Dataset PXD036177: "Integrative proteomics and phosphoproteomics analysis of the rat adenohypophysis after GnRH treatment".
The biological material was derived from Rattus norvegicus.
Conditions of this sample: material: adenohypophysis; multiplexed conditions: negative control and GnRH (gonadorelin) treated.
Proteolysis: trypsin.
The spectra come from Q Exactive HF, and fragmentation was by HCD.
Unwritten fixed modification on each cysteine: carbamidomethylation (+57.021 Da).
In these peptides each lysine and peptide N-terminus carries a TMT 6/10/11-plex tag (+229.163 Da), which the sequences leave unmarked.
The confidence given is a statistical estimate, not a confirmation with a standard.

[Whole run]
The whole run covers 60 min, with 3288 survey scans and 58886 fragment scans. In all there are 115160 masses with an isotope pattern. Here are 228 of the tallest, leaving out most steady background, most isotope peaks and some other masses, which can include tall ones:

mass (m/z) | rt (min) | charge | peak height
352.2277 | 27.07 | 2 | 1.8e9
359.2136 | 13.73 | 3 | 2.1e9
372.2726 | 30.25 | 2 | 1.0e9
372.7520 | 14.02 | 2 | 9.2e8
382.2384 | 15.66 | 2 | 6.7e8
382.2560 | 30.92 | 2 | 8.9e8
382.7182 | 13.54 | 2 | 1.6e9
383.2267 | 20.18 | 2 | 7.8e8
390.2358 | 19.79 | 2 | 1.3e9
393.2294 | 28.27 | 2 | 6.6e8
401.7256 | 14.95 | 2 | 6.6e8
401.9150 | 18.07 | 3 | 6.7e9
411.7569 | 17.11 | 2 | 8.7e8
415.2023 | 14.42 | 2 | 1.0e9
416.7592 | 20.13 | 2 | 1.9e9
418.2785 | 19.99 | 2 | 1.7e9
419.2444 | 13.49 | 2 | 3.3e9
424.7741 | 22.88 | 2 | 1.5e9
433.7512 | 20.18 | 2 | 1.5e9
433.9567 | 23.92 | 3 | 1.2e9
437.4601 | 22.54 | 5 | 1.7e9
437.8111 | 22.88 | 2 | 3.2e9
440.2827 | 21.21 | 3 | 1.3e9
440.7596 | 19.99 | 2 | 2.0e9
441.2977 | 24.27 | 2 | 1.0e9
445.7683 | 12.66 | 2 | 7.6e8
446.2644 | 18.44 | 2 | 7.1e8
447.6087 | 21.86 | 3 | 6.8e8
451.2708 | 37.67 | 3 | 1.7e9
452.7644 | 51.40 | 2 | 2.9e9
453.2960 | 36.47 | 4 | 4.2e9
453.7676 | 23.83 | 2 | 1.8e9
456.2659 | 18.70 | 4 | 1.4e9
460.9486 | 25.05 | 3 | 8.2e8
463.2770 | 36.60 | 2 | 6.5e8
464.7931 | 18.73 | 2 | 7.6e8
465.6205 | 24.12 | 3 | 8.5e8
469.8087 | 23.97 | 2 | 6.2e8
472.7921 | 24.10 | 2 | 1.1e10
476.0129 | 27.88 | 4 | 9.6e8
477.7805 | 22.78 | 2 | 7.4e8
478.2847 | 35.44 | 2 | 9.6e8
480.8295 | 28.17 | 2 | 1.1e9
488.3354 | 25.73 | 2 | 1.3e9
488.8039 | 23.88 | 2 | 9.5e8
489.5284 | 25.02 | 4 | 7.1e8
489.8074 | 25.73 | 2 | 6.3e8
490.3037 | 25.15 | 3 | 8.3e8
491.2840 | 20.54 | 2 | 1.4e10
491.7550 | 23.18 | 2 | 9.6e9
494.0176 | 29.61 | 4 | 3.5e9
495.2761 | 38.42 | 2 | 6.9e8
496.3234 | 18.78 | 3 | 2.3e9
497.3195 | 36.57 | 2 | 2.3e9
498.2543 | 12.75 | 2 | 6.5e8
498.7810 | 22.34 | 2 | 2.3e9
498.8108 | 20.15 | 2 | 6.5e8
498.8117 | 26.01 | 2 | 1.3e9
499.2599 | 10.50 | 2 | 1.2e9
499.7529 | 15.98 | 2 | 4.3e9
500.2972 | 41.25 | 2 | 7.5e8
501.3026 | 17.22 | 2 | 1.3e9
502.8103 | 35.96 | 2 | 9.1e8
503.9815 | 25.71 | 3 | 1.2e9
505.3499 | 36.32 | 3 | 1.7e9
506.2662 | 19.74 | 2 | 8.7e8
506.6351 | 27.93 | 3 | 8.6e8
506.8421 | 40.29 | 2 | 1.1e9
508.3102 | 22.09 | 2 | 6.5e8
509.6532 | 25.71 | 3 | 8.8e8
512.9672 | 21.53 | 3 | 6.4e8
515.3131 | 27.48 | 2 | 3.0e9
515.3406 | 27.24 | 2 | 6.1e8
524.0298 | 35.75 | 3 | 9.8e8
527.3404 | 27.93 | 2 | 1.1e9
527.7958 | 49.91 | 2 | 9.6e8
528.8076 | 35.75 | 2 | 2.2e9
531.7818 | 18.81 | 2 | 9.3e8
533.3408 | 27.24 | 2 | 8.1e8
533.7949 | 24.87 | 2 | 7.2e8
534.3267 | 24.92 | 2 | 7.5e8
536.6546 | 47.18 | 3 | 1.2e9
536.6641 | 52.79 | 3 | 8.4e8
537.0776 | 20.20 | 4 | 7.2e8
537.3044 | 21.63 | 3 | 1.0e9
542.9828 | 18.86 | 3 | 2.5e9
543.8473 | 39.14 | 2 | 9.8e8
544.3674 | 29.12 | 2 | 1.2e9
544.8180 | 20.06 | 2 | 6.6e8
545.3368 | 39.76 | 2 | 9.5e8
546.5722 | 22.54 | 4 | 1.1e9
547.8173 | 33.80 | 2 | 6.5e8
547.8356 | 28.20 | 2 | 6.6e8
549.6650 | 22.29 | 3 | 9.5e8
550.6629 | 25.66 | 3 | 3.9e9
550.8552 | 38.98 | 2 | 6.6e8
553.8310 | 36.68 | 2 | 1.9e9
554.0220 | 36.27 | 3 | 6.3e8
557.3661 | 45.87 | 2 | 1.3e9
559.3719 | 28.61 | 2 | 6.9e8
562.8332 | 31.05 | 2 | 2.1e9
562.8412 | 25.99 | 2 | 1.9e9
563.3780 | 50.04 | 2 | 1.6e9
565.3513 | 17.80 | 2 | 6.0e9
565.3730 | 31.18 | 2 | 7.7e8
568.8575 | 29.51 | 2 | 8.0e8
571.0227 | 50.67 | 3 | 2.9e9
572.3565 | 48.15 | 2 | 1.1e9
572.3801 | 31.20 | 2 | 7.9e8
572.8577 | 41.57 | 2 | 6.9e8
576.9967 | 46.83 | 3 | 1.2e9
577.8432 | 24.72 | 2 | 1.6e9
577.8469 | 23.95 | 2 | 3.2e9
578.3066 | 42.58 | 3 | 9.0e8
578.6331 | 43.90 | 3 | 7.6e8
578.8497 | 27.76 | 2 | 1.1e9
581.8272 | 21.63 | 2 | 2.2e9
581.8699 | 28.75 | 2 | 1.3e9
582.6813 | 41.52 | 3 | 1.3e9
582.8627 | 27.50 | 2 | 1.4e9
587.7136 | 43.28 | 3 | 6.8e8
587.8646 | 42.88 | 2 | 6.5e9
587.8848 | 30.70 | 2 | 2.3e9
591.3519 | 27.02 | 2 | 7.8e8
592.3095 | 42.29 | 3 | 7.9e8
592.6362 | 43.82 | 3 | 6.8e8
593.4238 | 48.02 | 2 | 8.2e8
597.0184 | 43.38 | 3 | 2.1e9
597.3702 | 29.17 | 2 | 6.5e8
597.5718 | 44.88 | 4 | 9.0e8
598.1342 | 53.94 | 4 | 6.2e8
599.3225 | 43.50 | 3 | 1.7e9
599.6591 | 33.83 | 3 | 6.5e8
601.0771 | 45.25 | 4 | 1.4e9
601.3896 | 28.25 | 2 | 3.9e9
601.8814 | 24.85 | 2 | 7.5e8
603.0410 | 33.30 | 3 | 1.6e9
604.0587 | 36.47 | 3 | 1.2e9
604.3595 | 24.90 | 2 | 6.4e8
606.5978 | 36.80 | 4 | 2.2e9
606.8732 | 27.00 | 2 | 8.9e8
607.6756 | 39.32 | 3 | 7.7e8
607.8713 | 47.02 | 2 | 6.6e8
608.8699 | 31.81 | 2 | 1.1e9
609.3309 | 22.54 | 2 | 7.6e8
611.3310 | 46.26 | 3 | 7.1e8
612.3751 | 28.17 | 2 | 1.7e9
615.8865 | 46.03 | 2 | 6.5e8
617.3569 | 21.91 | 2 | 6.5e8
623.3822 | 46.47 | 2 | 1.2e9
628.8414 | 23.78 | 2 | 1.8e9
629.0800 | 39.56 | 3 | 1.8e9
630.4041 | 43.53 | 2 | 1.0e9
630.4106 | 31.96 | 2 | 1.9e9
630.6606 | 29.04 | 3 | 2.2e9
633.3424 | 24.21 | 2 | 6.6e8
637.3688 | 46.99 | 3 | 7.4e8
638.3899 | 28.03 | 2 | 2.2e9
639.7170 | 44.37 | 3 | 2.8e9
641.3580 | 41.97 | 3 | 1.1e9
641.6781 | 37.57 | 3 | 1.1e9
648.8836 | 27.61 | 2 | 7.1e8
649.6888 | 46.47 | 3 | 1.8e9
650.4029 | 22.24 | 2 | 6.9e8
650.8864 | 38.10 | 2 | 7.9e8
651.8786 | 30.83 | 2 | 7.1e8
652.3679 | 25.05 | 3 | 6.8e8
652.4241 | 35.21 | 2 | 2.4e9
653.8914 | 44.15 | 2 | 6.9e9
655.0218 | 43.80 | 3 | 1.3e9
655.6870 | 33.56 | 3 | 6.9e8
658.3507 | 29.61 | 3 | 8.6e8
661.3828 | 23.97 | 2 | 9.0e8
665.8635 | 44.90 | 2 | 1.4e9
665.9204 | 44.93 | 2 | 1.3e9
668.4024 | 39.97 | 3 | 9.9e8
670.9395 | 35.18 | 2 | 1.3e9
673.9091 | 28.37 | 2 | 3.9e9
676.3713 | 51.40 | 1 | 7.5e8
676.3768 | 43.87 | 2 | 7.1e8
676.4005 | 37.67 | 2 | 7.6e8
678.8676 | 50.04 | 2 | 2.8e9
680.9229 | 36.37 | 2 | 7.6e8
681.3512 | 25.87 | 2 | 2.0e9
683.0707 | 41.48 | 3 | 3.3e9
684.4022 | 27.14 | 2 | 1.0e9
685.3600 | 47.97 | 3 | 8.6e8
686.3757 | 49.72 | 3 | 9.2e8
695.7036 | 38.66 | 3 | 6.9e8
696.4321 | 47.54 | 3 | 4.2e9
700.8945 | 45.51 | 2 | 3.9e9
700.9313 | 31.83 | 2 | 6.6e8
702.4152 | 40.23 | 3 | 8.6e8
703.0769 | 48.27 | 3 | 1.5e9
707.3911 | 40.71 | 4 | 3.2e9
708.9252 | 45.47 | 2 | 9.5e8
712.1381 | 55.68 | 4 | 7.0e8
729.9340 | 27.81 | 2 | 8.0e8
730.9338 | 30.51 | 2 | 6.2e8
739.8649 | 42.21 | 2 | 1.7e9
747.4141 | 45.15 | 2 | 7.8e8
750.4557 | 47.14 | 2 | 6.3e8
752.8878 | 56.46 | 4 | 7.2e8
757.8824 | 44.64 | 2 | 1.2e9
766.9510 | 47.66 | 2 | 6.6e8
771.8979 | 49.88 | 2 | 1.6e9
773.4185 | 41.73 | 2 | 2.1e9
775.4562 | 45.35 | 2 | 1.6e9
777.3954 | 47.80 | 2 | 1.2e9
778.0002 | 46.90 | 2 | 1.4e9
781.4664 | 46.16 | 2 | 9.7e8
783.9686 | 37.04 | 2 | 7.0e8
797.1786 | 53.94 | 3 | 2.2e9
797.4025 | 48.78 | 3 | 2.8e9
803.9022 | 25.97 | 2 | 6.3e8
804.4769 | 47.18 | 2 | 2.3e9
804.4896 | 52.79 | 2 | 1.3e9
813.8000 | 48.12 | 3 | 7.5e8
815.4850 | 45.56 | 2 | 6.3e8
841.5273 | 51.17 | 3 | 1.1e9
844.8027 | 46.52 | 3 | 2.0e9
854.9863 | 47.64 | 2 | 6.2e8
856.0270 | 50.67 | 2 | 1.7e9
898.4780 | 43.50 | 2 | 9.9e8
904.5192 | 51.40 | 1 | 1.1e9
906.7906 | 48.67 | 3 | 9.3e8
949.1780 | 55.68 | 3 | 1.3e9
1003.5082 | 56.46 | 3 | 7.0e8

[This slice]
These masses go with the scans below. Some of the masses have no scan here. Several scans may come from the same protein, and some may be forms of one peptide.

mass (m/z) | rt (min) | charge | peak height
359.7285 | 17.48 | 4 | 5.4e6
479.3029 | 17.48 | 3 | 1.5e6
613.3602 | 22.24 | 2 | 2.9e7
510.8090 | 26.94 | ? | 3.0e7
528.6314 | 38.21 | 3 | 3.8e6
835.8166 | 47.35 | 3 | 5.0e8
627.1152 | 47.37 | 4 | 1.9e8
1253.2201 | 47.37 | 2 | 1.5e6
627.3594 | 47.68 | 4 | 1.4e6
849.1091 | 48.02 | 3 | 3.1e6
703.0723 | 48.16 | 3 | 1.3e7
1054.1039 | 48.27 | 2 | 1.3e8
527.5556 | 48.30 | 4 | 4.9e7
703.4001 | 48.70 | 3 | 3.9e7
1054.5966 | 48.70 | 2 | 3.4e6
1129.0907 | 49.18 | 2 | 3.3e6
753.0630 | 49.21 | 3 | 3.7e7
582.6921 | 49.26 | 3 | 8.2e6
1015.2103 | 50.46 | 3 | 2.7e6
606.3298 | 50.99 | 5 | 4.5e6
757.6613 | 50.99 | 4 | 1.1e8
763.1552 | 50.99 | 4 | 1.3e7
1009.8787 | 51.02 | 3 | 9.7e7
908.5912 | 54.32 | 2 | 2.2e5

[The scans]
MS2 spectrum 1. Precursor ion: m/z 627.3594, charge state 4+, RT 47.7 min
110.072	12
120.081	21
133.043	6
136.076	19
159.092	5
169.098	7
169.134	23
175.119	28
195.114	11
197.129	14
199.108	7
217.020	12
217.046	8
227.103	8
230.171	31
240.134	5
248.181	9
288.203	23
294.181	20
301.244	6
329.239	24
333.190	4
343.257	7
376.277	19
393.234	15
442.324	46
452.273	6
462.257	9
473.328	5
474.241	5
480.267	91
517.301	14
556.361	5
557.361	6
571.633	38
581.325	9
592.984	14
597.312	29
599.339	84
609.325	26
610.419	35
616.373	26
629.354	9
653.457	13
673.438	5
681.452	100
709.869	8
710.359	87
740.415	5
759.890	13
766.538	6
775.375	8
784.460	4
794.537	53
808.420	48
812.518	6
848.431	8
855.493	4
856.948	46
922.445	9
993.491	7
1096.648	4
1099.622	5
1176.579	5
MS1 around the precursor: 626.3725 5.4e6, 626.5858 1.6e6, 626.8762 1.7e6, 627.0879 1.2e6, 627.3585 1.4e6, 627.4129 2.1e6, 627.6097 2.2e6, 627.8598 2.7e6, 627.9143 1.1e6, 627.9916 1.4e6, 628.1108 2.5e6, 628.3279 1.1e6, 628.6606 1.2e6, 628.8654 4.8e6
Peak identities:
y_1 +R: 175.119
y_2 +L: 288.203
y_9^2: 597.312
y_11^2 +PQ(deam): 710.359
y_12^2 +V: 759.890
y_13^2 +P: 808.420
y_14^2 +P: 856.948
y_14^3: 571.633
y_15^3 +L: 609.325
b_1 +V: 329.239
b_2 +L: 442.324
b_4 +PA: 610.419
b_5 +A: 681.452
b_6 +L: 794.537
y_9-17: 1176.579
y_14-17^2: 848.431
a_1: 301.244
a_5: 653.457
a_6: 766.538
internal-PA: 169.098
internal-PV-28: 169.134
internal-PP: 195.114
internal-PV: 197.129
internal-PQ(deam)-28: 199.108
internal-PQ(deam): 227.103
internal-PAA: 240.134
internal-PPV: 294.181
C(cam) immonium: 133.043
Y immonium: 136.076
tag ion: 230.171
Top candidate: VLPAALPPVPQ(deam)PVCTYRELR (high, 95%)

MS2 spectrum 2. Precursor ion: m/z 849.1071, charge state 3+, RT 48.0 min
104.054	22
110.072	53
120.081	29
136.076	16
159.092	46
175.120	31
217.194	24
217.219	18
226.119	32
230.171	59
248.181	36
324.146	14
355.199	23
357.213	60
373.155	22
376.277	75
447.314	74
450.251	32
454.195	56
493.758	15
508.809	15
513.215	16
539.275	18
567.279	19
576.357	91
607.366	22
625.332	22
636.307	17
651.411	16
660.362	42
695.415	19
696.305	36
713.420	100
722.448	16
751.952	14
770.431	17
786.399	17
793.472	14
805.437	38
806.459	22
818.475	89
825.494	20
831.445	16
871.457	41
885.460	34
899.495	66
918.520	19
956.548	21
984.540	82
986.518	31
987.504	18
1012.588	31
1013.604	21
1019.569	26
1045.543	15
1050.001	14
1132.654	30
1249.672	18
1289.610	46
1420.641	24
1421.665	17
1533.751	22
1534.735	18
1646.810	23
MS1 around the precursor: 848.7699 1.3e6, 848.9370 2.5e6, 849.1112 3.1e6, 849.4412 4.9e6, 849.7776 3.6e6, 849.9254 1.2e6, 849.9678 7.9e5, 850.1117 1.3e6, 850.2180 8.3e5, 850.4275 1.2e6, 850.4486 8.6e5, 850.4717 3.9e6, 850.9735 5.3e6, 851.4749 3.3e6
Peak identities:
y_1 +K: 376.277
y_2 +A: 447.314
y_3 +E: 576.357
y_4 +H: 713.420
y_4^2: 357.213
y_5 +W: 899.495
y_5^2: 450.251
y_6 +L: 1012.588
b_3 +YTI: 607.366
b_4 +Y: 770.431
b_5 +D: 885.460
b_6 +T: 986.518
b_9 +STD: 1289.610
b_10 +M: 1420.641
b_11 +L: 1533.751
b_12 +L: 1646.810
b_15^2 +WHE: 1050.001
y_4-18: 695.415
internal-WH: 324.146
M immonium: 104.054
H immonium: 110.072
Y immonium: 136.076
W immonium: 159.092
tag ion: 230.171
Top candidate: YTIYDTSTDMLLWHEAK (very high, 99%)

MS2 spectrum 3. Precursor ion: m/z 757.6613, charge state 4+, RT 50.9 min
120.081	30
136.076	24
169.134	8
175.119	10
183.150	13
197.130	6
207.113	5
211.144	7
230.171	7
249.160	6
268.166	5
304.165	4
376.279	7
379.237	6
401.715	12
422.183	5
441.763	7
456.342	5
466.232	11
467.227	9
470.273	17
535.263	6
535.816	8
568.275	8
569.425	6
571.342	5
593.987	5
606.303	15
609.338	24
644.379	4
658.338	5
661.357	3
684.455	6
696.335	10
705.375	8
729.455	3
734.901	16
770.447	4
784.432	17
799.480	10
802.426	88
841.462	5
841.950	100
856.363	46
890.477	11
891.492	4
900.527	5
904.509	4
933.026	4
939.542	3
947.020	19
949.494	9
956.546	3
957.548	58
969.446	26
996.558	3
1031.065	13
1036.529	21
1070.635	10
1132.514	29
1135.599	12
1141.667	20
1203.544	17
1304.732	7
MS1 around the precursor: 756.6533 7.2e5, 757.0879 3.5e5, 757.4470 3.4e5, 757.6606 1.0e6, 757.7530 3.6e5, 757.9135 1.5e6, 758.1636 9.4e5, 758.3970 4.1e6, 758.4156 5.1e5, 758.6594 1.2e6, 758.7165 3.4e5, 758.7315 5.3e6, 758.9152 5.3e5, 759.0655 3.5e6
Peak identities:
y_1 +R: 175.119
y_3 +SC: 422.183
y_4 +L: 535.263
y_5 +A: 606.303
y_6 +V: 705.375
y_7 +P: 802.426
y_7^2: 401.715
y_8 +F: 949.494
y_9 +S: 1036.529
y_10 +V: 1135.599
b_9^2: 609.338
b_12^2 +PPG: 734.901
b_13^2 +V: 784.432
b_14^2 +D: 841.950
b_15^2 +P: 890.477
b_16^2 +I: 947.020
b_17^2 +V: 996.558
b_18-18^2: 1031.065
internal-PV-28: 169.134
internal-LP-28: 183.150
internal-PV: 197.130
internal-LP: 211.144
internal-LPG: 268.166
internal-PPGVD: 466.232
F immonium: 120.081
tag ion: 230.171
Top candidate: FASVRLPGCPPGVDPIVSFPVALSCR (very high, 99%)
Probable co-eluting peptide: ILLDDTGLAYICQTYER, 3+, precursor 758.40. Ions: y_2 304.165, b_2 456.342, y_3 467.227, y_4 568.275, b_3 569.425, b_4 684.455, y_5 696.335, b_5 799.480, y_6 856.363, b_6 900.527, b_7 957.548, y_7 969.446, b_8 1070.635, y_8 1132.514, b_9 1141.667, y_9 1203.544, b_10 1304.732

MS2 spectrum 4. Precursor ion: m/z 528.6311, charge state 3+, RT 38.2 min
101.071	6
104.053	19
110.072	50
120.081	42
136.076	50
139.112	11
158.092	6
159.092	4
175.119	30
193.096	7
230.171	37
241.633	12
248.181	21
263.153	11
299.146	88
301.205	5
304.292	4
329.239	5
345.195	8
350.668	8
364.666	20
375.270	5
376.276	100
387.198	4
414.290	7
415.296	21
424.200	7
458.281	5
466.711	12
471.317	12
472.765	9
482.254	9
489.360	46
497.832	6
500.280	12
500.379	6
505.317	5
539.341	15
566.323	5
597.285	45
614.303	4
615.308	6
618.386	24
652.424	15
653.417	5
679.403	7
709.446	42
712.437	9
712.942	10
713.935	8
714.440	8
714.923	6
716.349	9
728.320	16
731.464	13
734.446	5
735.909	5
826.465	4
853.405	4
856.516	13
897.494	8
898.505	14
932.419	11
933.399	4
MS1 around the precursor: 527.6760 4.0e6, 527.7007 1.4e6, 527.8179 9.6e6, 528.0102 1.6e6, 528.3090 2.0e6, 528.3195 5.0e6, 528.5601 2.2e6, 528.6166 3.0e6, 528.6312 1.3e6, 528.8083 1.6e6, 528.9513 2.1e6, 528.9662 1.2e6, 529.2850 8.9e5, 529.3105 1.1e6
Peak identities:
y_1 +R: 175.119
y_3 +PD: 387.198
y_4 +L: 500.280
y_5 +D: 615.308
y_6 +T: 716.349
y_7 +H: 853.405
b_1 +A: 301.205
b_3 +VA: 471.317
b_4 +F: 618.386
b_5 +I: 731.464
y_1-17: 158.092
H immonium: 110.072
F immonium: 120.081
tag ion: 230.171
Top candidate: AVAFIHTDLPDR (very high, 99%)

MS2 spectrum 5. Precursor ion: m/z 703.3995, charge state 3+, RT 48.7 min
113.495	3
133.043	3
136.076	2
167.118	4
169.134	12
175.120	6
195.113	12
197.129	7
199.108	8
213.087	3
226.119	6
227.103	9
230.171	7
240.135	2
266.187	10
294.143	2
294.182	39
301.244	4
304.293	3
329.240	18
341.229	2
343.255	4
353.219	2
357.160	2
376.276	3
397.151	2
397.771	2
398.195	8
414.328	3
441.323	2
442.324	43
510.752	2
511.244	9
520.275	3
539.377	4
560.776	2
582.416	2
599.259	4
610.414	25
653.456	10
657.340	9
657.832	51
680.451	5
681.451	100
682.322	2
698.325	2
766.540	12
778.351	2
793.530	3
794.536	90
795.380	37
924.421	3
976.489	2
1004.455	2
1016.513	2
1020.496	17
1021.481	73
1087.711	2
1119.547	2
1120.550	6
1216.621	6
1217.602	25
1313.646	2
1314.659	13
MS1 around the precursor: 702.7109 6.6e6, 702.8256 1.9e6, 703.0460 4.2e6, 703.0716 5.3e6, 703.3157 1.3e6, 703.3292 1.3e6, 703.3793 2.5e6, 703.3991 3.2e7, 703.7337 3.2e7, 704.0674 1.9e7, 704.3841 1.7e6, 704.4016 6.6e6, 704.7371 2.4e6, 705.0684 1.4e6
Against scan 1, the neutral mass is about 398.23 Da lighter. Recurring here: that scan's b_1, b_2, b_4, b_5, b_6 and y_1. Moved by the same mass, divided by the ion's charge: scan 1's y_9^2 to 398.195 (y_6^2 here), y_11^2 to 511.244 (y_8^2 here), y_12^2 to 560.776 (y_9^2 here), y_14^2 to 657.832 (y_11^2 here).
Peak identities:
y_1 +R: 175.120
y_4 +CTY: 599.259
y_5 +V: 698.325
y_6 +P: 795.380
y_6^2: 398.195
y_7 +Q(deam): 924.421
y_8 +P: 1021.481
y_8^2: 511.244
y_9 +V: 1120.550
y_9^2: 560.776
y_10 +P: 1217.602
y_11 +P: 1314.659
y_11^2: 657.832
b_1 +V: 329.240
b_2 +L: 442.324
b_3 +P: 539.377
b_4 +A: 610.414
b_5 +A: 681.451
b_6 +L: 794.536
b_9 +PPV: 1087.711
y_6-17: 778.351
y_8-17: 1004.455
a_1: 301.244
a_2: 414.328
a_4: 582.416
a_5: 653.456
a_6: 766.540
internal-PP-28: 167.118
internal-PV-28: 169.134
internal-PP: 195.113
internal-PV: 197.129
internal-PQ(deam)-28: 199.108
internal-PQ(deam): 227.103
internal-PAA: 240.135
internal-PPV: 294.182
internal-LPAA: 353.219
internal-PVC: 357.160
internal-PPVPQ(deam): 520.275
C(cam) immonium: 133.043
Y immonium: 136.076
tag ion: 230.171
Top candidate: VLPAALPPVPQ(deam)PVCTYR (very high, 99%)

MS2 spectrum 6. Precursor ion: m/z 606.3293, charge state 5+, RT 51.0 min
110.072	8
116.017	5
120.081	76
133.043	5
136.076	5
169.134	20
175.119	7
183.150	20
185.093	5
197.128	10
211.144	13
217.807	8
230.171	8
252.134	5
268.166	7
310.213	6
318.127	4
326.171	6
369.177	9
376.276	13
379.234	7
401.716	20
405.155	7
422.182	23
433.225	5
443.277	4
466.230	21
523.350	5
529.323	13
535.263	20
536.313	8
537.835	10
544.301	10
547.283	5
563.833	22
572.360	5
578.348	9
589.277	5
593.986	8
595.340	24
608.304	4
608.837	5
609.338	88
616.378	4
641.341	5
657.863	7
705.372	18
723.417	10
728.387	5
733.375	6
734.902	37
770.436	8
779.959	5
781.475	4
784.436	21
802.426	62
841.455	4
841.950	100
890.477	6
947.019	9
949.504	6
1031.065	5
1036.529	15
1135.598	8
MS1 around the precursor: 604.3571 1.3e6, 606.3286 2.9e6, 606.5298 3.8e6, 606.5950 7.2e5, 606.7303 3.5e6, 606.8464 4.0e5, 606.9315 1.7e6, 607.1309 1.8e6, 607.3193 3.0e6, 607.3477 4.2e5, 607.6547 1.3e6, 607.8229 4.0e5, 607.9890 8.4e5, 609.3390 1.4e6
Same neutral mass as scan 3, at another charge and at about the same time. Recurring here: that scan's y_1, y_3, y_4, y_6, y_7, y_7^2, y_9 and y_10.
Peak identities:
y_1 +R: 175.119
y_3 +SC: 422.182
y_4 +L: 535.263
y_6 +VA: 705.372
y_7 +P: 802.426
y_7^2: 401.716
y_9 +SF: 1036.529
y_10 +V: 1135.598
b_8^2: 529.323
b_9^2 +C: 609.338
b_10^2 +P: 657.863
b_12^2 +PG: 734.902
b_13^2 +V: 784.436
b_14^2 +D: 841.950
b_15^2 +P: 890.477
b_16^2 +I: 947.019
y_2-17: 318.127
y_3-17: 405.155
y_5-17: 589.277
b_6-18^2: 443.277
b_18-18^2: 1031.065
internal-PV-28: 169.134
internal-LP-28: 183.150
internal-PV: 197.128
internal-LP: 211.144
internal-PPG: 252.134
internal-LPG: 268.166
internal-PIV: 310.213
internal-DPI: 326.171
internal-PGVD: 369.177
internal-PPGVD: 466.230
F immonium: 120.081
C(cam) immonium: 133.043
tag ion: 230.171
Top candidate: FASVRLPGCPPGVDPIVSFPVALSCR (very high, 99%)

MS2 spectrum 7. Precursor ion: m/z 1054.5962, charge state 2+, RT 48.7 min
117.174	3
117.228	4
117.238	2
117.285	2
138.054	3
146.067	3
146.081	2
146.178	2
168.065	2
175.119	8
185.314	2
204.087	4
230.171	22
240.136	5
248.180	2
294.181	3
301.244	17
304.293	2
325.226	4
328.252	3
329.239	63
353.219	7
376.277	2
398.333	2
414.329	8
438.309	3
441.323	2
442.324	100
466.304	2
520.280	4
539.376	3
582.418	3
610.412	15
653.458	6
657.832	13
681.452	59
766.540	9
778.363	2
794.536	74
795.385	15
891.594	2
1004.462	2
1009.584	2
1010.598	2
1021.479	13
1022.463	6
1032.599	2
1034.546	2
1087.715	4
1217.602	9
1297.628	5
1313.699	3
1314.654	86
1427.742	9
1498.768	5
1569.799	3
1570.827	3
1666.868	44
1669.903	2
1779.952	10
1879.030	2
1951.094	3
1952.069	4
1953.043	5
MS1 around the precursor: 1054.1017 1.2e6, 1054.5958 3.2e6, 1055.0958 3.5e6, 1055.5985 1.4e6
Same neutral mass as scan 5, at another charge and at about the same time. Recurring here: scan 5's b_6, b_9, y_1, y_6, y_8, y_10, y_11 and y_11^2.
Peak identities:
y_1 +R: 175.119
y_6: 795.385
y_8 +PQ(deam): 1021.479
y_10 +PV: 1217.602
y_11 +P: 1314.654
y_11^2: 657.832
y_12 +L: 1427.742
y_13 +A: 1498.768
y_15 +PA: 1666.868
y_16 +L: 1779.952
b_1 +V: 329.239
b_2 +L: 442.324
b_3 +P: 539.376
b_4 +A: 610.412
b_5 +A: 681.452
b_6 +L: 794.536
b_7 +P: 891.594
b_9 +PV: 1087.715
y_6-17: 778.363
y_8-17: 1004.462
y_11-17: 1297.628
a_1: 301.244
a_2: 414.329
a_4: 582.418
a_5: 653.458
a_6: 766.540
internal-PAA: 240.136
internal-PPV: 294.181
internal-LPAA: 353.219
internal-PPVPQ(deam): 520.280
tag ion: 230.171
Top candidate: VLPAALPPVPQ(deam)PVCTYR (very high, 98%)

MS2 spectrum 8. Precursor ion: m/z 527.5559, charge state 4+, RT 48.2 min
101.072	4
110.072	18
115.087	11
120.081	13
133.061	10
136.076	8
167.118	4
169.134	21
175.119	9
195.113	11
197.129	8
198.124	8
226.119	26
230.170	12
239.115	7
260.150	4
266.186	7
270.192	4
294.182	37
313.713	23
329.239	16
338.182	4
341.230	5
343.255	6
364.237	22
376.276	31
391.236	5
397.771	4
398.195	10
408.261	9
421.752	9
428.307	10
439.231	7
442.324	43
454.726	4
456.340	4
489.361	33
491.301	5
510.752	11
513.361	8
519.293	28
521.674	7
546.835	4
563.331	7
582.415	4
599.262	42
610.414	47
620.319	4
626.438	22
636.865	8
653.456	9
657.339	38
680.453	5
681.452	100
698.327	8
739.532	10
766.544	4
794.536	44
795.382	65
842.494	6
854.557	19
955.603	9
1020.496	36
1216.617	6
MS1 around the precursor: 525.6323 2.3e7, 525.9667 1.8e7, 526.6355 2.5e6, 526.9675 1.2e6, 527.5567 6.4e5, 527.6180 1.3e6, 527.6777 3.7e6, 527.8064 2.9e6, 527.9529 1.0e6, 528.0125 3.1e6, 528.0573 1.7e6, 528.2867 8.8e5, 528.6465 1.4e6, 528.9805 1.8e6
Relative to scan 5, the neutral mass is about 0.98 Da lighter. Recurring here: scan 5's b_4, b_5, b_6, y_1, y_4, y_5, y_6 and y_6^2. Shifted by that mass, divided by the ion's charge: scan 5's y_8 to 1020.496, y_8^2 to 510.752, y_10 to 1216.617, y_11^2 to 657.339.
Peak identities:
y_1 +R: 175.119
y_2 +Y: 338.182
y_3 +T: 439.231
y_4 +C: 599.262
y_5 +V: 698.327
y_6 +P: 795.382
y_6^2: 398.195
y_8 +PQ: 1020.496
y_8^2: 510.752
y_10 +PV: 1216.617
y_11^2 +P: 657.339
b_1 +V: 329.239
b_2 +L: 442.324
b_4 +PA: 610.414
b_5 +A: 681.452
b_6 +L: 794.536
a_4: 582.415
a_5: 653.456
a_6: 766.544
internal-PP-28: 167.118
internal-PV-28: 169.134
internal-PP: 195.113
internal-PV: 197.129
internal-PQ-28: 198.124
internal-PQ: 226.119
internal-PPV: 294.182
internal-PPVP: 391.236
internal-PPVPQ: 519.293
Q immonium: 101.072
Y immonium: 136.076
tag ion: 230.170
Top candidate: VLPAALPPVPQPVCTYR (very high, 99%)

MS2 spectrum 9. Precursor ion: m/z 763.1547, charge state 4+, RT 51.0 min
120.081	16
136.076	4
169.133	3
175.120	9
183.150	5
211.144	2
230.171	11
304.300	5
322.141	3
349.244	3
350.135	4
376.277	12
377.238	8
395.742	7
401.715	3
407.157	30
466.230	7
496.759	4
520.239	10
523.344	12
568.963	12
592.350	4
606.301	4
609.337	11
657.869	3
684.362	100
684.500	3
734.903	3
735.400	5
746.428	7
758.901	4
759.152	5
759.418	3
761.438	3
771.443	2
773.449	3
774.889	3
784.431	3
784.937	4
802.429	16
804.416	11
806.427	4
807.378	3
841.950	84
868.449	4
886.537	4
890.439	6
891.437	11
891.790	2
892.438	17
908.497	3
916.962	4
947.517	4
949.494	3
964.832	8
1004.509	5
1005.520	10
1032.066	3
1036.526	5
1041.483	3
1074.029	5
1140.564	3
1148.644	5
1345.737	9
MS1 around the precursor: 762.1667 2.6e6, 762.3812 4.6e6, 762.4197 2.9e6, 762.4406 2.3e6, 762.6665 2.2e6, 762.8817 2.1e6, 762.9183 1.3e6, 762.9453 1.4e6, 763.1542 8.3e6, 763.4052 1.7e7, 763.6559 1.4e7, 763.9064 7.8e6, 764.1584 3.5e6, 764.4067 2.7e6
Relative to scan 3, this peptide measures about 21.97 Da heavier. Recurring here: that scan's b_12^2, b_13^2, y_1, y_5, y_7, y_7^2, y_8 and y_9.
Peak identities:
y_1 +R: 175.120
y_5: 606.301
y_7 +PV: 802.429
y_7^2: 401.715
y_8 +F: 949.494
y_9 +S: 1036.526
y_12 +PIV: 1345.737
y_16^2: 868.449
y_17^2 +P: 916.962
y_20^2 +PGC: 1074.029
y_25^3: 891.790
b_1 +F: 377.238
b_5^2: 395.742
b_9^2: 609.337
b_10^2 +P: 657.869
b_12^2 +PG: 734.903
b_13^2 +V: 784.431
b_5-17: 773.449
b_6-17: 886.537
a_1: 349.244
precursor-17^4: 758.901
F immonium: 120.081
tag ion: 230.171
precursor-17^4+i: 759.152
b_13^2+i: 784.937
Top candidate: FASVRLPGCPPGVDPIVSFPVALSCR + a sodium ion in place of a proton (+21.982 Da) (site open) (high, 90%)

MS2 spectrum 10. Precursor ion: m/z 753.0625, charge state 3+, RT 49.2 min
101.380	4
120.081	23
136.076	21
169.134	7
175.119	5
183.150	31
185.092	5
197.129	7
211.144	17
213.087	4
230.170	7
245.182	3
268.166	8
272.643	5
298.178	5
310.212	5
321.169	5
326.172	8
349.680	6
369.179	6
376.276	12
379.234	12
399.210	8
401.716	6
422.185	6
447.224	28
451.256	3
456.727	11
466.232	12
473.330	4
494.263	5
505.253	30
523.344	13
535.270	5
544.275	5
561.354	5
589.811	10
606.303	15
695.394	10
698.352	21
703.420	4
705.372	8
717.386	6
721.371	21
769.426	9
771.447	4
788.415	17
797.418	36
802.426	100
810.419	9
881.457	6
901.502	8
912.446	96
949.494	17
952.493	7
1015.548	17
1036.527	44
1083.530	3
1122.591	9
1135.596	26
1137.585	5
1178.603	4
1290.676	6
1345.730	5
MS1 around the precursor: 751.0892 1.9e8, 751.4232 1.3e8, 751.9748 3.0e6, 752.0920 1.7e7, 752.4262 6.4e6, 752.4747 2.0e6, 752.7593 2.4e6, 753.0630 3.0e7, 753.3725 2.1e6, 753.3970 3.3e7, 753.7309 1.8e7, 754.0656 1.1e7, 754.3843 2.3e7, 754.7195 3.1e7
Compared with scan 6, the neutral mass is about 770.44 Da lighter. Shared peaks include scan 6's y_1, y_3, y_4, y_6, y_7, y_7^2, y_9 and y_10.
Peak identities:
y_1 +R: 175.119
y_3 +SC: 422.185
y_4 +L: 535.270
y_5 +A: 606.303
y_6 +V: 705.372
y_7 +P: 802.426
y_7^2: 401.716
y_8 +F: 949.494
y_9 +S: 1036.527
y_10 +V: 1135.596
y_12 +PI: 1345.730
b_2 +GC: 447.224
b_3 +P: 544.275
b_5 +PG: 698.352
b_6 +V: 797.418
b_7 +D: 912.446
b_9 +PI: 1122.591
b_11-18: 1290.676
a_6: 769.426
internal-PV-28: 169.134
internal-PI-28: 183.150
internal-DP-28: 185.092
internal-PV: 197.129
internal-PI: 211.144
internal-DP: 213.087
internal-PVA: 268.166
internal-PIV: 310.212
internal-DPI: 326.172
internal-PGVD: 369.179
internal-PPGVD: 466.232
F immonium: 120.081
tag ion: 230.170
Top candidate: GCPPGVDPIVSFPVALSCR (very high, 99%)

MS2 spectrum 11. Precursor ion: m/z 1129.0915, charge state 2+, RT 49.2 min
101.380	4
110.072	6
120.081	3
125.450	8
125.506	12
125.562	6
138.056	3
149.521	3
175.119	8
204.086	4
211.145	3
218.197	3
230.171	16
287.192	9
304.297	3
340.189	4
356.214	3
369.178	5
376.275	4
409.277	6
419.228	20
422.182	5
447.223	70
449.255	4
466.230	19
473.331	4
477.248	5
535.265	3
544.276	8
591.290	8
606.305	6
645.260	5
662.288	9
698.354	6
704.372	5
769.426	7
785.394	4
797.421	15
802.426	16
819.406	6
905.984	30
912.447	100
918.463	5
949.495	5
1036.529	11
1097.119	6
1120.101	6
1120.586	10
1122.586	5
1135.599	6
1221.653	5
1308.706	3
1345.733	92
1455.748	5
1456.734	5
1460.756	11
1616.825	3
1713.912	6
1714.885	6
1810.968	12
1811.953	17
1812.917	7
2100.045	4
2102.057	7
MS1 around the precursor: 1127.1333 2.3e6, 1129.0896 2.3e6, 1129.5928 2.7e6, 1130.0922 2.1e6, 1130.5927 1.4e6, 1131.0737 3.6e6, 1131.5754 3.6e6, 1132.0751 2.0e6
Same neutral mass as scan 10, in a different charge state and at about the same time. Recurring here: scan 10's y_3, y_4, y_5, y_7, y_8, y_9, y_10 and y_12.
Peak identities:
y_1 +R: 175.119
y_3 +SC: 422.182
y_4 +L: 535.265
y_5 +A: 606.305
y_7 +PV: 802.426
y_8 +F: 949.495
y_9 +S: 1036.529
y_10 +V: 1135.599
y_12 +PI: 1345.733
y_13 +D: 1460.756
y_16 +PGV: 1713.912
y_17 +P: 1810.968
y_17^2: 905.984
b_1 +G: 287.192
b_2 +C: 447.223
b_3 +P: 544.276
b_5 +PG: 698.354
b_6 +V: 797.421
b_7 +D: 912.447
b_9 +PI: 1122.586
b_10 +V: 1221.653
b_12 +SF: 1455.748
y_7-17: 785.394
a_2: 419.228
a_6: 769.426
precursor-17^2: 1120.586
internal-PI: 211.145
internal-PGVD: 369.178
internal-PPGVD: 466.230
F immonium: 120.081
tag ion: 230.171
Top candidate: GCPPGVDPIVSFPVALSCR (very high, 99%)

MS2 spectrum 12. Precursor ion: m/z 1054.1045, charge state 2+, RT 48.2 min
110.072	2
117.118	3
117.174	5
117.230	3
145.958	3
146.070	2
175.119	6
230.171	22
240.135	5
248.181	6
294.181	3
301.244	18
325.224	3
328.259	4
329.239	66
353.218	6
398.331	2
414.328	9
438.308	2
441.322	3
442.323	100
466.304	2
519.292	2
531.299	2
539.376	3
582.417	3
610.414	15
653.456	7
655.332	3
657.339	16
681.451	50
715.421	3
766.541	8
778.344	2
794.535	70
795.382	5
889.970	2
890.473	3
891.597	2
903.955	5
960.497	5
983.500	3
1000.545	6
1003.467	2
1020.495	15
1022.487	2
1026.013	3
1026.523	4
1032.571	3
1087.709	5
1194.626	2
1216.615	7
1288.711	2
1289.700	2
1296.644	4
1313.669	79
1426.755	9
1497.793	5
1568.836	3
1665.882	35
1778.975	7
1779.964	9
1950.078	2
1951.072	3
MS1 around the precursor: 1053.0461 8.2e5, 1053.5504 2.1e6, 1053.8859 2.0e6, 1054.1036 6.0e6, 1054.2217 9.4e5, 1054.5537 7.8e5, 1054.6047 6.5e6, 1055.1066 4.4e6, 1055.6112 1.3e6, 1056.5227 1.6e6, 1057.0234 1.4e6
The same neutral mass as scan 8, at another charge and at about the same time. The peaks in common include that scan's b_4, b_5, b_6, y_1, y_6, y_8, y_10 and y_11^2.
Peak identities:
y_1 +R: 175.119
y_6: 795.382
y_8 +PQ: 1020.495
y_10 +PV: 1216.615
y_11 +P: 1313.669
y_11^2: 657.339
y_12 +L: 1426.755
y_13 +A: 1497.793
y_14 +A: 1568.836
y_15 +P: 1665.882
y_16 +L: 1778.975
b_1 +V: 329.239
b_2 +L: 442.323
b_3 +P: 539.376
b_4 +A: 610.414
b_5 +A: 681.451
b_6 +L: 794.535
b_7 +P: 891.597
b_9 +PV: 1087.709
y_8-17: 1003.467
y_11-17: 1296.644
a_1: 301.244
a_2: 414.328
a_4: 582.417
a_5: 653.456
a_6: 766.541
internal-PAA: 240.135
internal-PPV: 294.181
internal-LPAA: 353.218
internal-PPVPQ: 519.292
tag ion: 230.171
y_16+i: 1779.964
Top candidate: VLPAALPPVPQPVCTYR (very high, 99%)

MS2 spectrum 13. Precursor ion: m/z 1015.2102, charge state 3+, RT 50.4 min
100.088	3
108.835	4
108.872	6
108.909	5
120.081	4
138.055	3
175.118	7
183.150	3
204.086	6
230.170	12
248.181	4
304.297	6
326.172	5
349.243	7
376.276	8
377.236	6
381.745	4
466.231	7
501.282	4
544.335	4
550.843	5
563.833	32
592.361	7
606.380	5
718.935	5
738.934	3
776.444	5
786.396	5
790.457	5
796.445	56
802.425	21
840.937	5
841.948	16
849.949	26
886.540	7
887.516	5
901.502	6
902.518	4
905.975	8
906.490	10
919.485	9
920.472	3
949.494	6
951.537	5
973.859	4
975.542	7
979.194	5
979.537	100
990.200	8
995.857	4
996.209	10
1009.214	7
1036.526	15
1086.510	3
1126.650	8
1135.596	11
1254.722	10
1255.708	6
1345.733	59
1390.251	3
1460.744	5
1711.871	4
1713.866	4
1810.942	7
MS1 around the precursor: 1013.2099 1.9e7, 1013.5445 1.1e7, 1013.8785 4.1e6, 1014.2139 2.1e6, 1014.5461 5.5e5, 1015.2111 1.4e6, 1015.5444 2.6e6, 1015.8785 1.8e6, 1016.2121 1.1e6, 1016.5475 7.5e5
Peak identities: nothing assigned
Top candidate: no peptide assigned

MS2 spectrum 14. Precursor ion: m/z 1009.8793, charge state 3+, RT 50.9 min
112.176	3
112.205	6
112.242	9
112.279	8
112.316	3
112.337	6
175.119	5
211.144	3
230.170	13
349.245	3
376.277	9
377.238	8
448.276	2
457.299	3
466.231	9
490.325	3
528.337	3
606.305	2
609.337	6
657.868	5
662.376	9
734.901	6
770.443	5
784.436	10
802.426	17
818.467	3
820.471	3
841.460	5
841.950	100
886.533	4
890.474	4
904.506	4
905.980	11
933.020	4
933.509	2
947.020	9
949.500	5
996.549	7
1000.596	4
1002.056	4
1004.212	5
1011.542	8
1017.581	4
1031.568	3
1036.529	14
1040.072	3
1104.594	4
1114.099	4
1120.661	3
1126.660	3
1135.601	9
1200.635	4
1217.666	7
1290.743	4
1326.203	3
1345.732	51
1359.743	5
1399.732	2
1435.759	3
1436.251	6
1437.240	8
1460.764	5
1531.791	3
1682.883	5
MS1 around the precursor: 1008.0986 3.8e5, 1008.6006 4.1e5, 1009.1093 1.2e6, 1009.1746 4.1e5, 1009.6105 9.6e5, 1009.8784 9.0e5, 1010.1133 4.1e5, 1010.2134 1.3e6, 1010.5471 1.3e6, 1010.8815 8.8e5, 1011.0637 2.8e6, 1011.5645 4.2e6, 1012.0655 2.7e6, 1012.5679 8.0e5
The same neutral mass as scan 3, in a different charge state and at about the same time. The peaks in common include that scan's b_16^2, b_17^2, y_1, y_5, y_7, y_8, y_9 and y_10.
Peak identities:
y_1 +R: 175.119
y_5: 606.305
y_7 +PV: 802.426
y_8 +F: 949.500
y_9 +S: 1036.529
y_10 +V: 1135.601
y_12 +PI: 1345.732
y_13 +D: 1460.764
y_17^2: 905.980
y_25^2: 1326.203
b_1 +F: 377.238
b_2 +A: 448.276
b_9: 1217.666
b_9^2: 609.337
b_10^2 +P: 657.868
b_12^2 +PG: 734.901
b_13^2 +V: 784.436
b_14 +D: 1682.883
b_14^2: 841.950
b_15^2 +P: 890.474
b_16^2 +I: 947.020
b_17^2 +V: 996.549
b_18^2 +S: 1040.072
b_6-17: 886.533
b_9-17: 1200.635
b_19-18^2: 1104.594
a_1: 349.245
precursor-17^3: 1004.212
internal-LP: 211.144
internal-PPGVD: 466.231
tag ion: 230.170
Top candidate: FASVRLPGCPPGVDPIVSFPVALSCR (very high, 99%)

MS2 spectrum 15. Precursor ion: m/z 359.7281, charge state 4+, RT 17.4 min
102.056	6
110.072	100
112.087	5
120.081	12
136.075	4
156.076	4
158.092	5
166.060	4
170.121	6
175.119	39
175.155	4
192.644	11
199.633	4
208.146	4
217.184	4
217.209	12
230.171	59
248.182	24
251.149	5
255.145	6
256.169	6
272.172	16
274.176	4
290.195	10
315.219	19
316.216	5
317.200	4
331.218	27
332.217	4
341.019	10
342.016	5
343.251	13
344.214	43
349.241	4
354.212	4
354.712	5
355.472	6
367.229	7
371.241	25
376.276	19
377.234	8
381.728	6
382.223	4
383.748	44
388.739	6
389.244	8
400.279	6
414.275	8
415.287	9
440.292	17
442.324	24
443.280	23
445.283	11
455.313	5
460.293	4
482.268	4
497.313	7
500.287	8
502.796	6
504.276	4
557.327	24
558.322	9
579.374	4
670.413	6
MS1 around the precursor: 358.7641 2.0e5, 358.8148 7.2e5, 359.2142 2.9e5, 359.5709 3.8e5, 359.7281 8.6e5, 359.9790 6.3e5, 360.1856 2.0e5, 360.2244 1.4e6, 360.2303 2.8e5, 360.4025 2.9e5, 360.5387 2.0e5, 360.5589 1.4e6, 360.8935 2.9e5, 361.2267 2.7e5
Peak identities:
y_1 +R: 175.119
y_2 +P: 272.172
y_3^2 +K: 315.219
y_4^2 +H: 383.748
y_4^3: 256.169
y_5^2 +L: 440.292
y_6^2 +N: 497.313
b_1 +N: 344.214
b_2 +V: 443.280
b_3 +N: 557.327
b_4 +L: 670.413
y_1-17: 158.092
y_2-17: 255.145
a_1: 316.216
a_2: 415.287
precursor-17^4: 355.472
internal-LH: 251.149
H immonium: 110.072
R-17 immonium: 112.087
tag ion: 230.171
Top candidate: NVNLHKPR (very high, 99%)

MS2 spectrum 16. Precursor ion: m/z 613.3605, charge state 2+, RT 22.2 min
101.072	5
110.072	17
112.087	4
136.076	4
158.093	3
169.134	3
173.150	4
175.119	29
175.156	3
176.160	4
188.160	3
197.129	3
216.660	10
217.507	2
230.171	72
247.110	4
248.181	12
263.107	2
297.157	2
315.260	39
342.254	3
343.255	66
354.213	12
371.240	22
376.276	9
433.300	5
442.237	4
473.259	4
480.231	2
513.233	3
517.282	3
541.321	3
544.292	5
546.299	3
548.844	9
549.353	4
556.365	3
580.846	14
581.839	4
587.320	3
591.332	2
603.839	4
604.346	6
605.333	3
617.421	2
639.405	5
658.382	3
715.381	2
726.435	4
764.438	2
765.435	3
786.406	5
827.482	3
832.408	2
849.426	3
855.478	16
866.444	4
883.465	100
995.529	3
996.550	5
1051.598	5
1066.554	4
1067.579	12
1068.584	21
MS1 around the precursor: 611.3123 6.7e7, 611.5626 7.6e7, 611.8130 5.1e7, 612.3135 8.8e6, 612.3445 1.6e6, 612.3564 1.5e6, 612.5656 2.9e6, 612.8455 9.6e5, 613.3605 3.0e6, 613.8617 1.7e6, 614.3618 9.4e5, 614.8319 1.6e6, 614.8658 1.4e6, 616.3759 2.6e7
Peak identities:
y_1 +R: 175.119
y_3 +PV: 371.240
y_5 +SE: 587.320
y_6 +Q: 715.381
y_7 +A: 786.406
y_8 +P: 883.465
y_8^2: 442.237
b_1 +I: 343.255
b_4 +PAQ: 639.405
b_5 +S: 726.435
b_6 +E: 855.478
b_8 +PV: 1051.598
y_1-17: 158.093
y_3-17: 354.213
y_8-17: 866.444
a_1: 315.260
a_6: 827.482
internal-PV-28: 169.134
internal-PV: 197.129
internal-PAQ: 297.157
internal-PAQSE: 513.233
Q immonium: 101.072
R-17 immonium: 112.087
tag ion: 230.171
Top candidate: IPAQSEPVR (very high, 99%)

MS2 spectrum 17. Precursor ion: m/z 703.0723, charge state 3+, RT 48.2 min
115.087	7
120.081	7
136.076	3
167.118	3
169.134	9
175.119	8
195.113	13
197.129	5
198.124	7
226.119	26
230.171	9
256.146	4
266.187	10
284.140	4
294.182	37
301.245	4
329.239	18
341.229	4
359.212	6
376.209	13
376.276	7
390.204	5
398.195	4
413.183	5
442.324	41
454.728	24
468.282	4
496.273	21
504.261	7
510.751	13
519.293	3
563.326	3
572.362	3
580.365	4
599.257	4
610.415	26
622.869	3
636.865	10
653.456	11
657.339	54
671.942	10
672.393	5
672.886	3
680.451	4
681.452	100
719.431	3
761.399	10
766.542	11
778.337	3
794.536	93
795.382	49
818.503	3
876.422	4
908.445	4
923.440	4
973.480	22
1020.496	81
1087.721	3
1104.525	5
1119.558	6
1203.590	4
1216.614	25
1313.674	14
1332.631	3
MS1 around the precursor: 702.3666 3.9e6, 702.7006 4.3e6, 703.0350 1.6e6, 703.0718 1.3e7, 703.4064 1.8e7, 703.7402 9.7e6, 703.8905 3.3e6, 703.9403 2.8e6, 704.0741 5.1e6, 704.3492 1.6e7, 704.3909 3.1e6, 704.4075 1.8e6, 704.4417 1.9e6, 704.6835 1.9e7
Same neutral mass as scan 8, at another charge and at about the same time. The peaks in common include that scan's y_1, y_4, y_6, y_6^2, y_8, y_8^2, y_10 and y_11^2.
Peak identities:
y_1 +R: 175.119
y_4 +CTY: 599.257
y_6 +PV: 795.382
y_6^2: 398.195
y_7 +Q: 923.440
y_8 +P: 1020.496
y_8^2: 510.751
y_9 +V: 1119.558
y_10 +P: 1216.614
y_11 +P: 1313.674
y_11^2: 657.339
b_1 +V: 329.239
b_2 +L: 442.324
b_4 +PA: 610.415
b_5 +A: 681.452
b_6 +L: 794.536
a_1: 301.245
a_5: 653.456
a_6: 766.542
internal-PP-28: 167.118
internal-PV-28: 169.134
internal-PP: 195.113
internal-PV: 197.129
internal-PQ-28: 198.124
internal-PQ: 226.119
internal-PPV: 294.182
internal-PPVPQ: 519.293
Y immonium: 136.076
tag ion: 230.171
Top candidate: VLPAALPPVPQPVCTYR (very high, 99%)

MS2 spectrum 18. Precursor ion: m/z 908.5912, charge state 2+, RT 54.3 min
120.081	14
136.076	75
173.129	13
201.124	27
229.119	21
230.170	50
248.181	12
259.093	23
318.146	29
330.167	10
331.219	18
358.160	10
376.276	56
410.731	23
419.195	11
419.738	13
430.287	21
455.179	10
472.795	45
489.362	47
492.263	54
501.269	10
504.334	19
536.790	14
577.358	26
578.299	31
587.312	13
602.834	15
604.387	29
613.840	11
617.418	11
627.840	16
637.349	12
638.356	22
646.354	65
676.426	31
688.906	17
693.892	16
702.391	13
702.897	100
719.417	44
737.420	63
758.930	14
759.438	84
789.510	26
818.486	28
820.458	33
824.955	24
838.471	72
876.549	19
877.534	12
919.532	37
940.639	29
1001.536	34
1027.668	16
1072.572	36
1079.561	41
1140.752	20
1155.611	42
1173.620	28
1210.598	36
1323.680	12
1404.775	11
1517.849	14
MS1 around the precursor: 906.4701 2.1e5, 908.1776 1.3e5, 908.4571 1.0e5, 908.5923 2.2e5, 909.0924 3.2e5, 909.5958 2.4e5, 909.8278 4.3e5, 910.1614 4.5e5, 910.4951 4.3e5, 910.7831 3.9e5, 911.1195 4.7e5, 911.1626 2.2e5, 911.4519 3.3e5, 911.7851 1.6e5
Peak identities:
y_1 +K: 376.276
y_2 +Q: 504.334
y_3 +L: 617.418
y_6 +PIL: 940.639
y_7 +S: 1027.668
y_8 +L: 1140.752
b_1 +T: 331.219
b_2 +V: 430.287
b_3 +F: 577.358
b_4 +V: 676.426
b_5 +L: 789.510
b_6 +S: 876.549
F immonium: 120.081
tag ion: 230.170
Top candidate: TVFVLSPILLQK (very high, 99%)

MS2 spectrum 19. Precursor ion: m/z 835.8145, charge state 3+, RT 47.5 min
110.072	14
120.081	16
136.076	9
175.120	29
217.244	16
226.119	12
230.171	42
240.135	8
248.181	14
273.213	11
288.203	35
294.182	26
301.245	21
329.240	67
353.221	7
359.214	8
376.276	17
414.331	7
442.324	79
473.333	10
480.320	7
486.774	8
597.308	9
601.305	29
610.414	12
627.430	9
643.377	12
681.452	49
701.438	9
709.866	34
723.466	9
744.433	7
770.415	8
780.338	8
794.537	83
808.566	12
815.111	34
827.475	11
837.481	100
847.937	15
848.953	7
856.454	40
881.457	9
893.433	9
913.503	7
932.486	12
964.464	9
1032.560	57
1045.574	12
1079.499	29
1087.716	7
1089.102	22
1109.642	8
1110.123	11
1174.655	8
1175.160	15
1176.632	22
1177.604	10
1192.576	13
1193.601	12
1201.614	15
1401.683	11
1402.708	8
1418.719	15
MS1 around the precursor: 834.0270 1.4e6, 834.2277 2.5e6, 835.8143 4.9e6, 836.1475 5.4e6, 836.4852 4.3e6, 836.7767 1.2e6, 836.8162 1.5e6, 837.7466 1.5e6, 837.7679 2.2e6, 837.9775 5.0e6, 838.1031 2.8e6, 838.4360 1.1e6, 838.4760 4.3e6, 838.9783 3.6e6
Compared with scan 1, the neutral mass is about 0.99 Da lighter. The peaks in common include that scan's b_1, b_2, b_4, b_5, b_6, y_1, y_2 and y_9^2. Moved by the same mass, divided by the ion's charge: scan 1's y_11^2 to 709.866, y_14^2 to 856.454.
Peak identities:
y_1 +R: 175.120
y_2 +L: 288.203
y_9^2: 597.308
y_11 +PQ: 1418.719
y_11^2: 709.866
y_14^2 +PPV: 856.454
y_18^2: 1032.560
y_19^2 +L: 1089.102
b_1 +V: 329.240
b_2 +L: 442.324
b_4 +PA: 610.414
b_5 +A: 681.452
b_6 +L: 794.537
b_9 +PPV: 1087.716
y_14-17^2: 847.937
a_1: 301.245
a_2: 414.331
internal-PQ: 226.119
internal-PAA: 240.135
internal-PPV: 294.182
internal-LPAA: 353.221
Y immonium: 136.076
tag ion: 230.171
Top candidate: VLPAALPPVPQPVCTYRELR (high, 90%)

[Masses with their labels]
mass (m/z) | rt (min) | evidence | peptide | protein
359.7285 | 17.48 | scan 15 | NVNLHKPR | Pex1
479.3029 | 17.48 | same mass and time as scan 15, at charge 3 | NVNLHKPR | Pex1
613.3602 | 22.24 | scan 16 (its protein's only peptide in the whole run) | IPAQSEPVR | Vasp (rests on one peptide)
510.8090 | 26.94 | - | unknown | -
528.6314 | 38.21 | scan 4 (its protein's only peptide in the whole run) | AVAFIHTDLPDR | Zdhhc8 (rests on one peptide)
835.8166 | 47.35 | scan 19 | VLPAALPPVPQPVCTYRELR | Lhb
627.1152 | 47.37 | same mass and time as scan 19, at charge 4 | VLPAALPPVPQPVCTYRELR | Lhb
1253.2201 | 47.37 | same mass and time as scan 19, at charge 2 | VLPAALPPVPQPVCTYRELR | Lhb
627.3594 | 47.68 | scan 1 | VLPAALPPVPQ(deam)PVCTYRELR | Lhb
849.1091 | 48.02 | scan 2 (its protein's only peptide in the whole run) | YTIYDTSTDMLLWHEAK | Isg20 (rests on one peptide)
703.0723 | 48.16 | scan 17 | VLPAALPPVPQPVCTYR | Lhb
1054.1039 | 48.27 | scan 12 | VLPAALPPVPQPVCTYR | Lhb
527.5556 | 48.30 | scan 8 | VLPAALPPVPQPVCTYR | Lhb
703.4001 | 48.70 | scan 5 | VLPAALPPVPQ(deam)PVCTYR | Lhb
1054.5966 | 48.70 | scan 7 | VLPAALPPVPQ(deam)PVCTYR | Lhb
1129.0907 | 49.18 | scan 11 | GCPPGVDPIVSFPVALSCR | Lhb
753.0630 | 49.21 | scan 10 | GCPPGVDPIVSFPVALSCR | Lhb
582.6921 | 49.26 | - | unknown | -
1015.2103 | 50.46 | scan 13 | unknown | -
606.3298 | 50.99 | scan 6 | FASVRLPGCPPGVDPIVSFPVALSCR | Lhb
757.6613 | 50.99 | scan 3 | FASVRLPGCPPGVDPIVSFPVALSCR | Lhb
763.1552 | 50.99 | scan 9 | FASVRLPGCPPGVDPIVSFPVALSCR + a sodium ion in place of a proton (+21.982 Da) (site open) | Lhb
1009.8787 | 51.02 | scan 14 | FASVRLPGCPPGVDPIVSFPVALSCR | Lhb
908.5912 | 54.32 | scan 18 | TVFVLSPILLQK | Pex1

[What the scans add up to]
- Scans 1, 3, 5, 6, 7, 8, 9, 10, 11, 12, 14, 17 and 19: 4 peptides of Lutropin subunit beta (Lhb, P01230). These scans cover residues 64-109 of its 141 residues.
- Scans 15 and 18: 2 peptides of Peroxisomal ATPase PEX1 (Pex1, D3ZZB2). These scans cover residues 515-526 and 828-835 of its 1292 residues.